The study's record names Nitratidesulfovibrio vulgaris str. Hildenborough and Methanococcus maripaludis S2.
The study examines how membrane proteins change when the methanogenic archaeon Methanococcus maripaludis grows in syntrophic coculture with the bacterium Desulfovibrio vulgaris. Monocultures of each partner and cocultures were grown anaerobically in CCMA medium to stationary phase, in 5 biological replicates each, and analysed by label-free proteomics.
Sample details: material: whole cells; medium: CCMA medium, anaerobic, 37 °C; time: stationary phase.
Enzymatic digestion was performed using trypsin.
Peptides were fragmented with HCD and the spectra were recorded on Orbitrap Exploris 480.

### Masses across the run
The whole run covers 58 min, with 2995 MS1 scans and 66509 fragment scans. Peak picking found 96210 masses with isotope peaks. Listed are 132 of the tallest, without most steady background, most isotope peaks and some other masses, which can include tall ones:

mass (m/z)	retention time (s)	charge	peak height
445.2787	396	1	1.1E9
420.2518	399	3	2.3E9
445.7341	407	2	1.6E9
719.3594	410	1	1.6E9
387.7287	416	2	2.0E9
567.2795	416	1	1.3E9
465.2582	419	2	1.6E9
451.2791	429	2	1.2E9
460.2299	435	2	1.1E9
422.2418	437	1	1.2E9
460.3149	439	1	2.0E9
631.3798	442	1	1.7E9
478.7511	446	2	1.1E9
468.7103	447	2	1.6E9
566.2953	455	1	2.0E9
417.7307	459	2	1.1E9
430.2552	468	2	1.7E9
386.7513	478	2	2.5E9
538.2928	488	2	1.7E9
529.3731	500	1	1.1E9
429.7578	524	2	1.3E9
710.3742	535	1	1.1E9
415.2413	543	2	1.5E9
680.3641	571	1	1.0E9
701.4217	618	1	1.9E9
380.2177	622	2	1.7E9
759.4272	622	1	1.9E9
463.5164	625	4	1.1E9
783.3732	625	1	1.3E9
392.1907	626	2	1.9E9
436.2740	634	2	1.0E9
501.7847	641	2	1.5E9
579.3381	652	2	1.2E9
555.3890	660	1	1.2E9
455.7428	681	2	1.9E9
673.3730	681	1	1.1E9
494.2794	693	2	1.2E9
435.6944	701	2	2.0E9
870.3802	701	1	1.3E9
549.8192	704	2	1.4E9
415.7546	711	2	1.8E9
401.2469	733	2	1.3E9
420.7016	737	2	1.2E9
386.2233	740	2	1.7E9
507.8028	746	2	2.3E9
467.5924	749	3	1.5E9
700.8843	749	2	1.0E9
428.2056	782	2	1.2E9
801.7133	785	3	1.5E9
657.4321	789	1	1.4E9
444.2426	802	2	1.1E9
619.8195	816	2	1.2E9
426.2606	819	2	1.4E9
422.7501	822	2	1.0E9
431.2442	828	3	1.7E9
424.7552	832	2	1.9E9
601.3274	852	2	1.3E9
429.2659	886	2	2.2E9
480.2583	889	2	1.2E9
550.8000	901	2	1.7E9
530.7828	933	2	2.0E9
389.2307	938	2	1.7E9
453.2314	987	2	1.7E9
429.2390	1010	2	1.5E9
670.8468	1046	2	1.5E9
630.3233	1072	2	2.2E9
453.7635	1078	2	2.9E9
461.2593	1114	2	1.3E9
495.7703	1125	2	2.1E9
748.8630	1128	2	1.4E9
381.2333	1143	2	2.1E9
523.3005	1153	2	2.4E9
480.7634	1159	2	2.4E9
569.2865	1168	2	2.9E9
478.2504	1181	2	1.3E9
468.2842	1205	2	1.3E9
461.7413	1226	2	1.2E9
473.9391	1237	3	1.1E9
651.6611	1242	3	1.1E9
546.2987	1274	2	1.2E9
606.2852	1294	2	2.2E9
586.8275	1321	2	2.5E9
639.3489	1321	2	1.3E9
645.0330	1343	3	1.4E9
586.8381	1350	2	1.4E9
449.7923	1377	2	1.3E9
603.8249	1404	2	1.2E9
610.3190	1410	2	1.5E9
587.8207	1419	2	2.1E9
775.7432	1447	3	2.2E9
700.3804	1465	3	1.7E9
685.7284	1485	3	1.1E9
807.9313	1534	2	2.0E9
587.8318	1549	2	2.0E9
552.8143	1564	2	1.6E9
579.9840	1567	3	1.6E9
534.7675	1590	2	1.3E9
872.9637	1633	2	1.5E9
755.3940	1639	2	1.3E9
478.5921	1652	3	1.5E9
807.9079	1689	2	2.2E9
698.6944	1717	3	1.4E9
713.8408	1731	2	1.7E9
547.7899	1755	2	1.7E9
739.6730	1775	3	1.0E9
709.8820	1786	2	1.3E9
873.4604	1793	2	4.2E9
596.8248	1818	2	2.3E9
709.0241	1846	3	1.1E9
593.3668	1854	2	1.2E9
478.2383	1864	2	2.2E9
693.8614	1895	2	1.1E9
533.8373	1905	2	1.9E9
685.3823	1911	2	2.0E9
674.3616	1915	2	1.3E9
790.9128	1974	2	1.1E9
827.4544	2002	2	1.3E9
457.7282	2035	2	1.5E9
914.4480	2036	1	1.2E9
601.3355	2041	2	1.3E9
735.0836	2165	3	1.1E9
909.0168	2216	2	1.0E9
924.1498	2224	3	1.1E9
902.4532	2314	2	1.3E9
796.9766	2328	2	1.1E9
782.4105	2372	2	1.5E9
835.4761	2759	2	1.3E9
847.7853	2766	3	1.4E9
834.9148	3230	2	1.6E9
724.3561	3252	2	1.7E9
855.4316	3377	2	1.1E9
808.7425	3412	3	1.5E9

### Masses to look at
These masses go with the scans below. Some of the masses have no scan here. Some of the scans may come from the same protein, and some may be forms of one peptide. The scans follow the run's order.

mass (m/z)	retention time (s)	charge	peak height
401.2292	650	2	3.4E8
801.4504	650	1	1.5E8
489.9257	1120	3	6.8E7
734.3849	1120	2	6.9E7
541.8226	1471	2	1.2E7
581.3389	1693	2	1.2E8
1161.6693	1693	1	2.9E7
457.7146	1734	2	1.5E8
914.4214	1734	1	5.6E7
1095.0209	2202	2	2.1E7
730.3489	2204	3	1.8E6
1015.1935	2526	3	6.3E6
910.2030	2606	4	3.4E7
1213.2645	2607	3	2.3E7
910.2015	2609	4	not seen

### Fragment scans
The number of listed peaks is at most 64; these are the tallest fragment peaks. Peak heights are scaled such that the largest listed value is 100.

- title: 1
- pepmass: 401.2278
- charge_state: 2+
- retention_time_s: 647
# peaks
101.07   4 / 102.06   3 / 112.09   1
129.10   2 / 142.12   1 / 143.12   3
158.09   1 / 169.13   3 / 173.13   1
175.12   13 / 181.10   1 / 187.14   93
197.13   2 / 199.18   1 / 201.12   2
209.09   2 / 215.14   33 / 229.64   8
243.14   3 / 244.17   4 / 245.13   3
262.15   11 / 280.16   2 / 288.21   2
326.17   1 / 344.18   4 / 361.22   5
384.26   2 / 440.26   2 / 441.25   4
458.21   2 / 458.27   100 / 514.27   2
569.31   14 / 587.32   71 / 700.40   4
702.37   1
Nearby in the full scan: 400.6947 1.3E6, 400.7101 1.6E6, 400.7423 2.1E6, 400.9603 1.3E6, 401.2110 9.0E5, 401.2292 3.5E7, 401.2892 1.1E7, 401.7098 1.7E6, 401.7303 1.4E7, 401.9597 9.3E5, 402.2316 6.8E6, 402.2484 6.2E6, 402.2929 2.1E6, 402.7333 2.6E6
Identified fragments: 175.12 y1, 262.15 y2, 361.22 y3, 458.27 y4, 229.64 y4++, 587.32 y5, 700.40 y6, 215.14 b2, 344.18 b3, 158.09 y1-NH3, 245.13 y2-NH3, 440.26 y4-H2O, 441.25 y4-NH3, 569.31 y5-H2O, 197.13 b2-H2O, 326.17 b3-H2O, 187.14 a2, 243.14 internal LE, 102.06 Imm-E, 112.09 Imm-R-NH3
Proposed sequence: TLEPVSR
Confidence in the match: confident, 99%
Close rivals: none close

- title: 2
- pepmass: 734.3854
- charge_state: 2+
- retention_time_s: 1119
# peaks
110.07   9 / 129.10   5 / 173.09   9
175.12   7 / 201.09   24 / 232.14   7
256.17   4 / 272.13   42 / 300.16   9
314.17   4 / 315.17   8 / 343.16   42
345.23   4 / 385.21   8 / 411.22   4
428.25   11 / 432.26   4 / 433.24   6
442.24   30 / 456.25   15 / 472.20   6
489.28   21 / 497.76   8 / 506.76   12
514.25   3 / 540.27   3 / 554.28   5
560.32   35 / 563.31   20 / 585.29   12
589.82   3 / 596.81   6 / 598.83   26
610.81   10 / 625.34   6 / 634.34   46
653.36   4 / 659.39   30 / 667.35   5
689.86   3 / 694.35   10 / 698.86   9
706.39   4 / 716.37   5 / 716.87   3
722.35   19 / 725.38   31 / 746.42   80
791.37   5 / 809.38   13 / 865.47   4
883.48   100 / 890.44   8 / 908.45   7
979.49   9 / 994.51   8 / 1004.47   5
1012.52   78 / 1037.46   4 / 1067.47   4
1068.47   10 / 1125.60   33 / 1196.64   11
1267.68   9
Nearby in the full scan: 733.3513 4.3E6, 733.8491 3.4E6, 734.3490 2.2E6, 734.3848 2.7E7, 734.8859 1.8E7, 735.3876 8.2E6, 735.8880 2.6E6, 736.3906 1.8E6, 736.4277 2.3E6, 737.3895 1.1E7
Identified fragments: 175.12 y1, 232.14 y2, 345.23 y3, 432.26 y4, 489.28 y5, 560.32 y6, 659.39 y7, 746.42 y8, 883.48 y9, 442.24 y9++, 1012.52 y10, 506.76 y10++, 1125.60 y11, 563.31 y11++, 1196.64 y12, 598.83 y12++, 1267.68 y13, 634.34 y13++, 698.86 y14++, 201.09 b2, 272.13 b3, 343.16 b4, 456.25 b5, 585.29 b6, 722.35 b7, 809.38 b8, 908.45 b9, 979.49 b10, 865.47 y9-H2O, 433.24 y9-H2O++, 994.51 y10-H2O, 497.76 y10-H2O++, 589.82 y12-H2O++, 625.34 y13-H2O++, 689.86 y14-H2O++, 791.37 b8-H2O, 890.44 b9-H2O, 173.09 a2, 315.17 a4, 428.25 a5, 694.35 a7, 725.38 parent-H2O++, 256.17 internal AAL, 314.17 internal ALE, 385.21 internal EAAL, 110.07 Imm-H
Proposed sequence: AEAALEHSVAGSIGR
Confidence in the match: confident, 99%
Close rivals: none close

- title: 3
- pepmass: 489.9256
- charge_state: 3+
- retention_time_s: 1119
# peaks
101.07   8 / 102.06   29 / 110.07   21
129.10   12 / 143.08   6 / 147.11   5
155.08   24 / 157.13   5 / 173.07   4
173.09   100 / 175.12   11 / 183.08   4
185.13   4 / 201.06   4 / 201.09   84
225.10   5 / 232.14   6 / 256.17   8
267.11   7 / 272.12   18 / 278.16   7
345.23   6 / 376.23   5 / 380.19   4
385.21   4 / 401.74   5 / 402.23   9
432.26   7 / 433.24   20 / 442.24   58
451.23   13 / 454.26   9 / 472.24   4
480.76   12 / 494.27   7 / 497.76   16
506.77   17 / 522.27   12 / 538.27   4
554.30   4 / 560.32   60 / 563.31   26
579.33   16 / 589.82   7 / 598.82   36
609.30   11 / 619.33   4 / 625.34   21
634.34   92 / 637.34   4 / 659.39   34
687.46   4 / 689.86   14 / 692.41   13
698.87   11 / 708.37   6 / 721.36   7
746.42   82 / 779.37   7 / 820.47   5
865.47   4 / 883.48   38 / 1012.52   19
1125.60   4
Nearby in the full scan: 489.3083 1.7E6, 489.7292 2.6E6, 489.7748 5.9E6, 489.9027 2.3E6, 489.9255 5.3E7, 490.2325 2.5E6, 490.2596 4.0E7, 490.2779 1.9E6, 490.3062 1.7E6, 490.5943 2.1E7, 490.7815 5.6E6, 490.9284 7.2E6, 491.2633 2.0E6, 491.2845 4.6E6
Same neutral mass as scan 2, at another charge and at about the same time. Shared peaks include that scan's y9++, y10, y10++, y11, y11++, y12++, y13++ and y14++.
Identified fragments: 175.12 y1, 232.14 y2, 345.23 y3, 432.26 y4, 560.32 y6, 659.39 y7, 746.42 y8, 883.48 y9, 442.24 y9++, 1012.52 y10, 506.77 y10++, 1125.60 y11, 563.31 y11++, 598.82 y12++, 634.34 y13++, 698.87 y14++, 201.09 b2, 272.12 b3, 865.47 y9-H2O, 433.24 y9-H2O++, 497.76 y10-H2O++, 554.30 y11-H2O++, 589.82 y12-H2O++, 625.34 y13-H2O++, 689.86 y14-H2O++, 183.08 b2-H2O, 173.09 a2, 143.08 internal AA, 157.13 internal AL-CO, 185.13 internal AL, 225.10 internal HS, 256.17 internal AAL, 267.11 internal EH, 380.19 internal LEH, 385.21 internal EAAL, 451.23 internal ALEH, 102.06 Imm-E, 110.07 Imm-H
Proposed sequence: AEAALEHSVAGSIGR
Confidence in the match: confident, 99%
Close rivals: none close

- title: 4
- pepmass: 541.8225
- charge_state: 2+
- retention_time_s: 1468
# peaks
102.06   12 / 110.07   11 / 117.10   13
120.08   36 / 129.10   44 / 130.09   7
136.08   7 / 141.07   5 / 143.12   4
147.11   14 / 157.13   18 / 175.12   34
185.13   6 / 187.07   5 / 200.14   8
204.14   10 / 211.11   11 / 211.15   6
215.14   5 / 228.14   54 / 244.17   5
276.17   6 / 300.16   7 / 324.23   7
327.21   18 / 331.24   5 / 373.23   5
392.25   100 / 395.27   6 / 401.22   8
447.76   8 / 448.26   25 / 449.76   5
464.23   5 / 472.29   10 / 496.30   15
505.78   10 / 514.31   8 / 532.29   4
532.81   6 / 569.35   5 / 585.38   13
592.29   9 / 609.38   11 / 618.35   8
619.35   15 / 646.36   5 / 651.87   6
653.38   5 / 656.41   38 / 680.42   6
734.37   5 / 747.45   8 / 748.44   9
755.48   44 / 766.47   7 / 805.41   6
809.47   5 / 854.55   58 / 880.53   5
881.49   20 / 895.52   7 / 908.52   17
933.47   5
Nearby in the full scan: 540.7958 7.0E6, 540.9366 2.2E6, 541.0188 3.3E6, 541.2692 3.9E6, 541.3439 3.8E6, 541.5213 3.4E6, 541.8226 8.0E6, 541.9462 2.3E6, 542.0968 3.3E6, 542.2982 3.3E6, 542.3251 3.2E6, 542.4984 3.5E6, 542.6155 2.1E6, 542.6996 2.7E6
Identified fragments: 175.12 y1, 401.22 y3, 514.31 y4, 392.25 y6++, 449.76 y7++, 185.13 b2, 300.16 b3, 569.35 b5, 908.52 b8, 653.38 y5-NH3, 766.47 y6-NH3, 881.49 y7-NH3, 157.13 a2, 880.53 a8, 102.06 Imm-E
Proposed sequence: ALDLRLPER
Confidence in the match: tentative, 60%
Close rivals: none close
Probably mixed in: VQVVAIVTPR, 2+, precursor 541.34. Ions: 228.14 b2, 327.21 b3, 472.29 y4, 585.38 y5, 656.41 y6, 755.48 y7, 854.55 y8

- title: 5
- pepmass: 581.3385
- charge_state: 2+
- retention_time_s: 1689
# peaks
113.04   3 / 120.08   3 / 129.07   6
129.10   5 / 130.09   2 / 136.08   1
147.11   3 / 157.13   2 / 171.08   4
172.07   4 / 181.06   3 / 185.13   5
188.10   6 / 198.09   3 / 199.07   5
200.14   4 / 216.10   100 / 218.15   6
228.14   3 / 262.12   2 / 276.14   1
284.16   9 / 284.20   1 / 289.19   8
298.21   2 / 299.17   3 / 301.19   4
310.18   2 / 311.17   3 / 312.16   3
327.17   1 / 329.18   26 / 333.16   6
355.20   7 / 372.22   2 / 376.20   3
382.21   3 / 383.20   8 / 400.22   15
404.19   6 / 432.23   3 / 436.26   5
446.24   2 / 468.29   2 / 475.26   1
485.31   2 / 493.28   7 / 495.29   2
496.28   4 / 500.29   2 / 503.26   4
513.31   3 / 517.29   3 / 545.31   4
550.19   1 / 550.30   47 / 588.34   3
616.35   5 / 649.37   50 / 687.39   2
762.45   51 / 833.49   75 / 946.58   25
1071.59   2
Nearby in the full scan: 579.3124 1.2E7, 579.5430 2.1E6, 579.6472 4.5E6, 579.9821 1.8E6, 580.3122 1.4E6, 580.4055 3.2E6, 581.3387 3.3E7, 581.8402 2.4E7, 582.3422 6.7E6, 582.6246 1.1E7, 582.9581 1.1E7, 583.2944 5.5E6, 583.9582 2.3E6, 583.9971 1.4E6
Identified fragments: 147.11 y1, 218.15 y2, 289.19 y3, 436.26 y4, 493.28 y5, 550.30 y6, 649.37 y7, 762.45 y8, 833.49 y9, 946.58 y10, 216.10 b2, 329.18 b3, 400.22 b4, 513.31 b5, 129.10 y1-H2O, 130.09 y1-NH3, 200.14 y2-H2O, 198.09 b2-H2O, 199.07 b2-NH3, 311.17 b3-H2O, 312.16 b3-NH3, 382.21 b4-H2O, 383.20 b4-NH3, 495.29 b5-H2O, 496.28 b5-NH3, 188.10 a2, 301.19 a3, 372.22 a4, 485.31 a5, 157.13 internal IA-CO, 185.13 internal IA, 228.14 internal NI, 262.12 internal GGF, 276.14 internal GFA, 284.20 internal ALV, 298.21 internal IAL, 299.17 internal NIA, 333.16 internal GGFA, 120.08 Imm-F
Proposed sequence: TNIALVGGFAAK
Confidence in the match: confident, 99%
Close rivals: none close

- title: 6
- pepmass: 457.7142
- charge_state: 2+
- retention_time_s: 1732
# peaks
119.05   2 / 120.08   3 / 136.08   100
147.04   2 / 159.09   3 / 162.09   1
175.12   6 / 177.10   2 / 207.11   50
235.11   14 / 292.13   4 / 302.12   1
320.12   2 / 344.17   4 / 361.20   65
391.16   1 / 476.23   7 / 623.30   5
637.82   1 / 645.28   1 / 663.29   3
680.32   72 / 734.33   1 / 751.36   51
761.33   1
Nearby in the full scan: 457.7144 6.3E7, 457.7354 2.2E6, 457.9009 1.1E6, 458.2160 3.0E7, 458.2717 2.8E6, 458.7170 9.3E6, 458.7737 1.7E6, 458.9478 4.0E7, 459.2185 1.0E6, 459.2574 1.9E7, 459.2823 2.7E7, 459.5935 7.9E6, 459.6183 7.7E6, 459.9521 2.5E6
Identified fragments: 175.12 y1, 361.20 y2, 476.23 y3, 623.30 y4, 680.32 y5, 751.36 y6, 235.11 b2, 292.13 b3, 344.17 y2-NH3, 663.29 y5-NH3, 734.33 y6-NH3, 207.11 a2, 302.12 internal DW, 320.12 internal GFD, 391.16 internal AGFD, 120.08 Imm-F, 136.08 Imm-Y, 159.09 Imm-W
Proposed sequence: YAGFDWR
Confidence in the match: confident, 99%
Close rivals: none close

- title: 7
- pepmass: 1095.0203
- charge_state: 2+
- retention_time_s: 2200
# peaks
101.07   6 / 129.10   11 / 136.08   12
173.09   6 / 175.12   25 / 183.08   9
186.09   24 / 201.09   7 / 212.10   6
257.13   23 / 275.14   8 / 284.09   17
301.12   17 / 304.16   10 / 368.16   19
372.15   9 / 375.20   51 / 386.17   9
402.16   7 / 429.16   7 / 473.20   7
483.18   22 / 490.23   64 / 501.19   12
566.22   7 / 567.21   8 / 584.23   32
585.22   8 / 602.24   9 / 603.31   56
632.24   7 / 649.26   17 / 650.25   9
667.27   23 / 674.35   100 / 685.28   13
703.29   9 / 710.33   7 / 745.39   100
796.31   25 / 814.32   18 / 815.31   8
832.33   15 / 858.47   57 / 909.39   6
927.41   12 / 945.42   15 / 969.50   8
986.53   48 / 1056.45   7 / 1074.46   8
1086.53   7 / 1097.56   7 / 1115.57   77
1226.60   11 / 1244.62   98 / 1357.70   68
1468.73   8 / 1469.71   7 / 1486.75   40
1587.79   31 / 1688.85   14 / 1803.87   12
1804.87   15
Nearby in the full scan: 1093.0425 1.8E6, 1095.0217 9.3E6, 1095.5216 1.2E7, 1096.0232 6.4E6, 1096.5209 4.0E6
Identified fragments: 175.12 y1, 304.16 y2, 375.20 y3, 490.23 y4, 603.31 y5, 674.35 y6, 745.39 y7, 858.47 y8, 986.53 y9, 1115.57 y10, 1244.62 y11, 1357.70 y12, 1486.75 y13, 1587.79 y14, 1688.85 y15, 1803.87 y16, 201.09 b2, 386.17 b4, 501.19 b5, 602.24 b6, 703.29 b7, 832.33 b8, 945.42 b9, 1074.46 b10, 473.20 y4-NH3, 969.50 y9-NH3, 1097.56 y10-H2O, 1226.60 y11-H2O, 1468.73 y13-H2O, 1469.71 y13-NH3, 183.08 b2-H2O, 368.16 b4-H2O, 483.18 b5-H2O, 584.23 b6-H2O, 685.28 b7-H2O, 814.32 b8-H2O, 815.31 b8-NH3, 927.41 b9-H2O, 1056.45 b10-H2O, 173.09 a2, 186.09 internal GQ, 257.13 internal AGQ, 301.12 internal GQD, 372.15 internal AGQD, 402.16 internal GQDT, 101.07 Imm-Q, 1804.87 y16 isotope
Proposed sequence: EAGQDTTELEEQLAALDAER
Confidence in the match: confident, 99%
Close rivals: none close

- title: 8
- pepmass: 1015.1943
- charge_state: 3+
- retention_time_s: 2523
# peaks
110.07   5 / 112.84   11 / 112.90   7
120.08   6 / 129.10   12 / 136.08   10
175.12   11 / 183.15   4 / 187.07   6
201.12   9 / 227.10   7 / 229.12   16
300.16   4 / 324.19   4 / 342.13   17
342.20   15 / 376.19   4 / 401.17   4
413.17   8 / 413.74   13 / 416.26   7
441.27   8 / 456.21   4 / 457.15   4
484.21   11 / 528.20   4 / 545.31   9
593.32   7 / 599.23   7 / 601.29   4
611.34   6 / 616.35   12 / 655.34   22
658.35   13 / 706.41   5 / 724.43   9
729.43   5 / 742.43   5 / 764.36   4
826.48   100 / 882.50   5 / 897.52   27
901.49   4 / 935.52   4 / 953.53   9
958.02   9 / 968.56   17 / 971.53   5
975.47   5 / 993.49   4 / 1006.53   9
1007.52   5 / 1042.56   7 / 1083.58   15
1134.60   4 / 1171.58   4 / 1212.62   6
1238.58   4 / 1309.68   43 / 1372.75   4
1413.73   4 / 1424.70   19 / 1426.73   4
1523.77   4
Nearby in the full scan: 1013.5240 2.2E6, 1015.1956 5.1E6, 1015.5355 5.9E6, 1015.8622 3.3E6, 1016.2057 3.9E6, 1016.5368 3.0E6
Identified fragments: 175.12 y1, 416.26 y3, 545.31 y4, 616.35 y5, 729.43 y6, 826.48 y7, 413.74 y7++, 897.52 y8, 968.56 y9, 1083.58 y10, 1212.62 y11, 1309.68 y12, 655.34 y12++, 1424.70 y13, 1523.77 y14, 229.12 b2, 342.20 b3, 441.27 b4, 742.43 b7, 1134.60 b11, 324.19 b3-H2O, 611.34 b6-H2O, 724.43 b7-H2O, 882.50 b9-H2O, 953.53 b10-H2O, 201.12 a2, 187.07 internal GE, 227.10 internal PE, 300.16 internal LGE, 342.13 internal DPE, 401.17 internal GEVD, 413.17 internal PEDA, 484.21 internal PEDAA, 136.08 Imm-Y
Proposed sequence: EVIVSTLGTAYSLGEVDPEDAAPLAEQIR
Confidence in the match: confident, 99%
Close rivals: none close

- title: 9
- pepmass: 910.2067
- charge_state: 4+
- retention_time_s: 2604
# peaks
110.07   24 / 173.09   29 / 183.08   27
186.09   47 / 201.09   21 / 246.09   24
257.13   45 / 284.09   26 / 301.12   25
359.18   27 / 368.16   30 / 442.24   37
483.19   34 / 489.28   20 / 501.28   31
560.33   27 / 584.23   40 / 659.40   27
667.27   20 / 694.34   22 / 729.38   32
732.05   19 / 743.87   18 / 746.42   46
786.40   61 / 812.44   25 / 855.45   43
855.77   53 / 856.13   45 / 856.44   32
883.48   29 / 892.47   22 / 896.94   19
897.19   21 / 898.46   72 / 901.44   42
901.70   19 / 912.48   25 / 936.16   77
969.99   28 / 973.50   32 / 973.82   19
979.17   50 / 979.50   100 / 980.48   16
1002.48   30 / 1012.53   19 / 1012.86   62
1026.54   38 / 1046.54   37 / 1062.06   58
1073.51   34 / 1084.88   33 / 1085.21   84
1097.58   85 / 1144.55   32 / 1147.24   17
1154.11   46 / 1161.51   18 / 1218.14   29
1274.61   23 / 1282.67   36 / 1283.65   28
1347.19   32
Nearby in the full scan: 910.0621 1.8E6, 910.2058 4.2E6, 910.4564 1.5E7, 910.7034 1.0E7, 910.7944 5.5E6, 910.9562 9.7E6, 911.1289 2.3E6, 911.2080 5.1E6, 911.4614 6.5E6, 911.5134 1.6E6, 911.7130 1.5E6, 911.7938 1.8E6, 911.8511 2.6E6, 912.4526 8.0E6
Relative to scan 2, the neutral mass is about 2170.04 Da heavier. Recurring here: scan 2's y5, y7, y8, y9, y9++ and y10.
Identified fragments: 489.28 y5, 659.40 y7, 746.42 y8, 883.48 y9, 442.24 y9++, 1012.53 y10, 812.44 y16++, 912.48 y18++, 969.99 y19++, 1026.54 y20++, 1062.06 y21++, 1097.58 y22++, 732.05 y22+++, 1154.11 y23++, 1218.14 y24++, 1282.67 y25++, 855.45 y25+++, 1347.19 y26++, 898.46 y26+++, 936.16 y27+++, 979.17 y28+++, 1012.86 y29+++, 1046.54 y30+++, 1084.88 y31+++, 201.09 b2, 183.08 b2-H2O, 368.16 b4-H2O, 483.19 b5-H2O, 584.23 b6-H2O, 173.09 a2, 186.09 internal GQ, 257.13 internal AGQ, 301.12 internal GQD, 110.07 Imm-H, 979.50 y28+++ isotope, 1085.21 y31+++ isotope
Proposed sequence: EAGQDTTELEEQLAALDAERAEAALEHSVAGSIGR
Confidence in the match: fairly confident, 90%
Close rivals: none close
Probably mixed in: NMITGAAQMDGAIIVVAATDGPMPQTR, 3+, precursor 910.45. Ions: 246.09 b2, 359.18 b3, 501.28 y4, 729.38 y6, 786.40 y7, 1002.48 y9, 1073.51 y10, 1144.55 y11, 1161.51 b12

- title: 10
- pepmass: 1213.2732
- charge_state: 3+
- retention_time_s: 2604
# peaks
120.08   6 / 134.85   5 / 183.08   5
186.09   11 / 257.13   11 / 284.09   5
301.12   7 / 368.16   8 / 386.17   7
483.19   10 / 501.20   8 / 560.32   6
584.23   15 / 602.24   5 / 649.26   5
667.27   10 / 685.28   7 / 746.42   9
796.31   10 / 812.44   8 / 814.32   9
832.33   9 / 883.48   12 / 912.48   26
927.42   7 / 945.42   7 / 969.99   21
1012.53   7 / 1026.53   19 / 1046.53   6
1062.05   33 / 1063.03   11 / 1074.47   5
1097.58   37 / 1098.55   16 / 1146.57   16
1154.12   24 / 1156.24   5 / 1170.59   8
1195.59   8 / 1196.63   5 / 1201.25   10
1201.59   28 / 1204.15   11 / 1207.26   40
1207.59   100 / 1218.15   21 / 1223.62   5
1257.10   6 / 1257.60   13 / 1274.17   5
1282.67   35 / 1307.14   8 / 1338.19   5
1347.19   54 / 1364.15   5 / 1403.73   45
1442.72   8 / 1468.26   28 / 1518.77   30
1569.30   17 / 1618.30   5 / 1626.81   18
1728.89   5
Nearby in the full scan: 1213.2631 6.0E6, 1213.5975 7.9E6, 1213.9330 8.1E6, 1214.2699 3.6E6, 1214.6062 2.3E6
The same neutral mass as scan 9, at another charge and at about the same time. Shared peaks include scan 9's y19++, y20++, y21++, y22++, y23++, y24++, y25++ and y26++.
Identified fragments: 560.32 y6, 746.42 y8, 883.48 y9, 1012.53 y10, 812.44 y16++, 912.48 y18++, 969.99 y19++, 1026.53 y20++, 1062.05 y21++, 1097.58 y22++, 1154.12 y23++, 1218.15 y24++, 1282.67 y25++, 1347.19 y26++, 1403.73 y27++, 1468.26 y28++, 1518.77 y29++, 1569.30 y30++, 1626.81 y31++, 1146.57 y33+++, 386.17 b4, 501.20 b5, 602.24 b6, 832.33 b8, 945.42 b9, 1074.47 b10, 1257.10 b24++, 1338.19 y26-H2O++, 1618.30 y31-NH3++, 183.08 b2-H2O, 368.16 b4-H2O, 483.19 b5-H2O, 584.23 b6-H2O, 685.28 b7-H2O, 814.32 b8-H2O, 927.42 b9-H2O, 1207.26 parent-H2O+++, 1207.59 parent-NH3+++, 186.09 internal GQ, 257.13 internal AGQ, 301.12 internal GQD, 1257.60 b24++ isotope
Proposed sequence: EAGQDTTELEEQLAALDAERAEAALEHSVAGSIGR
Confidence in the match: fairly confident, 90%
Close rivals: none close

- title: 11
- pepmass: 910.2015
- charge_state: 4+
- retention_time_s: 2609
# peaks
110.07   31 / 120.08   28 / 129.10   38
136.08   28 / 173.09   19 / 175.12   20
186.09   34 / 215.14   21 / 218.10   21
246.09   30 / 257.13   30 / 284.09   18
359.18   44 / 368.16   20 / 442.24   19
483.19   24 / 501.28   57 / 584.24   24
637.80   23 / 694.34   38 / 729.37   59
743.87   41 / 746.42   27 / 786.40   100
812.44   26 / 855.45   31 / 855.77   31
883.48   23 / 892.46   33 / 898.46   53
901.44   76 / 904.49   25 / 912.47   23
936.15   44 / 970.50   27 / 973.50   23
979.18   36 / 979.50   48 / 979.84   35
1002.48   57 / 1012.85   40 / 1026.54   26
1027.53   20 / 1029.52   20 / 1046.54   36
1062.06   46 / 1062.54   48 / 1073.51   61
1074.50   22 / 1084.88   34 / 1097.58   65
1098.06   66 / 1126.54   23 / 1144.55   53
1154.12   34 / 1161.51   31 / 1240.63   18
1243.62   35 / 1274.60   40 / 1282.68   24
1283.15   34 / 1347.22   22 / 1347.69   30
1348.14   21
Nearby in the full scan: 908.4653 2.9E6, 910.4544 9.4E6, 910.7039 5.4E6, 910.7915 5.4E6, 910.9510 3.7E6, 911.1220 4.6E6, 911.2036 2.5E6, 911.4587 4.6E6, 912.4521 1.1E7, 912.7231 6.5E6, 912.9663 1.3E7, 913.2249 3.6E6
Same precursor as scan 9 and at about the same time. The peaks in common include scan 9's y25++, y25+++, y26+++, y27+++, y28+++, y29+++, y30+++ and y31+++.
Identified fragments: 175.12 y1, 746.42 y8, 883.48 y9, 442.24 y9++, 812.44 y16++, 912.47 y18++, 1026.54 y20++, 1062.06 y21++, 1097.58 y22++, 1154.12 y23++, 1282.68 y25++, 855.45 y25+++, 898.46 y26+++, 936.15 y27+++, 979.18 y28+++, 1012.85 y29+++, 1046.54 y30+++, 1084.88 y31+++, 368.16 b4-H2O, 483.19 b5-H2O, 584.24 b6-H2O, 173.09 a2, 257.13 internal AGQ, 110.07 Imm-H
Proposed sequence: EAGQDTTELEEQLAALDAERAEAALEHSVAGSIGR
Confidence in the match: fairly confident, 90%
Close rivals: none close
Probably mixed in: NMITGAAQMDGAIIVVAATDGPMPQTR, 3+, precursor 910.45. Ions: 246.09 b2, 359.18 b3, 501.28 y4, 729.37 y6, 786.40 y7, 1002.48 y9, 1073.51 y10, 1144.55 y11, 1161.51 b12, 1243.62 y12, 1274.60 b13

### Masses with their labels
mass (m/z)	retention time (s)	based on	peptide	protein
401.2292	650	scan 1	TLEPVSR	feoB
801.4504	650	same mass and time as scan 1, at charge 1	TLEPVSR	feoB
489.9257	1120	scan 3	AEAALEHSVAGSIGR	feoB
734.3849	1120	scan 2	AEAALEHSVAGSIGR	feoB
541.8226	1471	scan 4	ALDLRLPER (uncertain)	-
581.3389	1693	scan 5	TNIALVGGFAAK	feoB
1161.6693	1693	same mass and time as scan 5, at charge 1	TNIALVGGFAAK	feoB
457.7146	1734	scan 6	YAGFDWR	feoB
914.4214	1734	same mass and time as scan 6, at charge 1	YAGFDWR	feoB
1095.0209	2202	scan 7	EAGQDTTELEEQLAALDAER	feoB
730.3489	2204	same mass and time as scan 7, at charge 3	EAGQDTTELEEQLAALDAER	feoB
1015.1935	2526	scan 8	EVIVSTLGTAYSLGEVDPEDAAPLAEQIR	feoB
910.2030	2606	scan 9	EAGQDTTELEEQLAALDAERAEAALEHSVAGSIGR	feoB
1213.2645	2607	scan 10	EAGQDTTELEEQLAALDAERAEAALEHSVAGSIGR	feoB
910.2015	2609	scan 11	EAGQDTTELEEQLAALDAERAEAALEHSVAGSIGR	feoB

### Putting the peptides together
- Scans 1, 2, 3, 5, 6, 7, 8, 9, 10 and 11: 7 peptides of Ferrous iron transport protein B (feoB, Q728N2, Nitratidesulfovibrio vulgaris). These scans cover residues 575-664 of its 732 residues.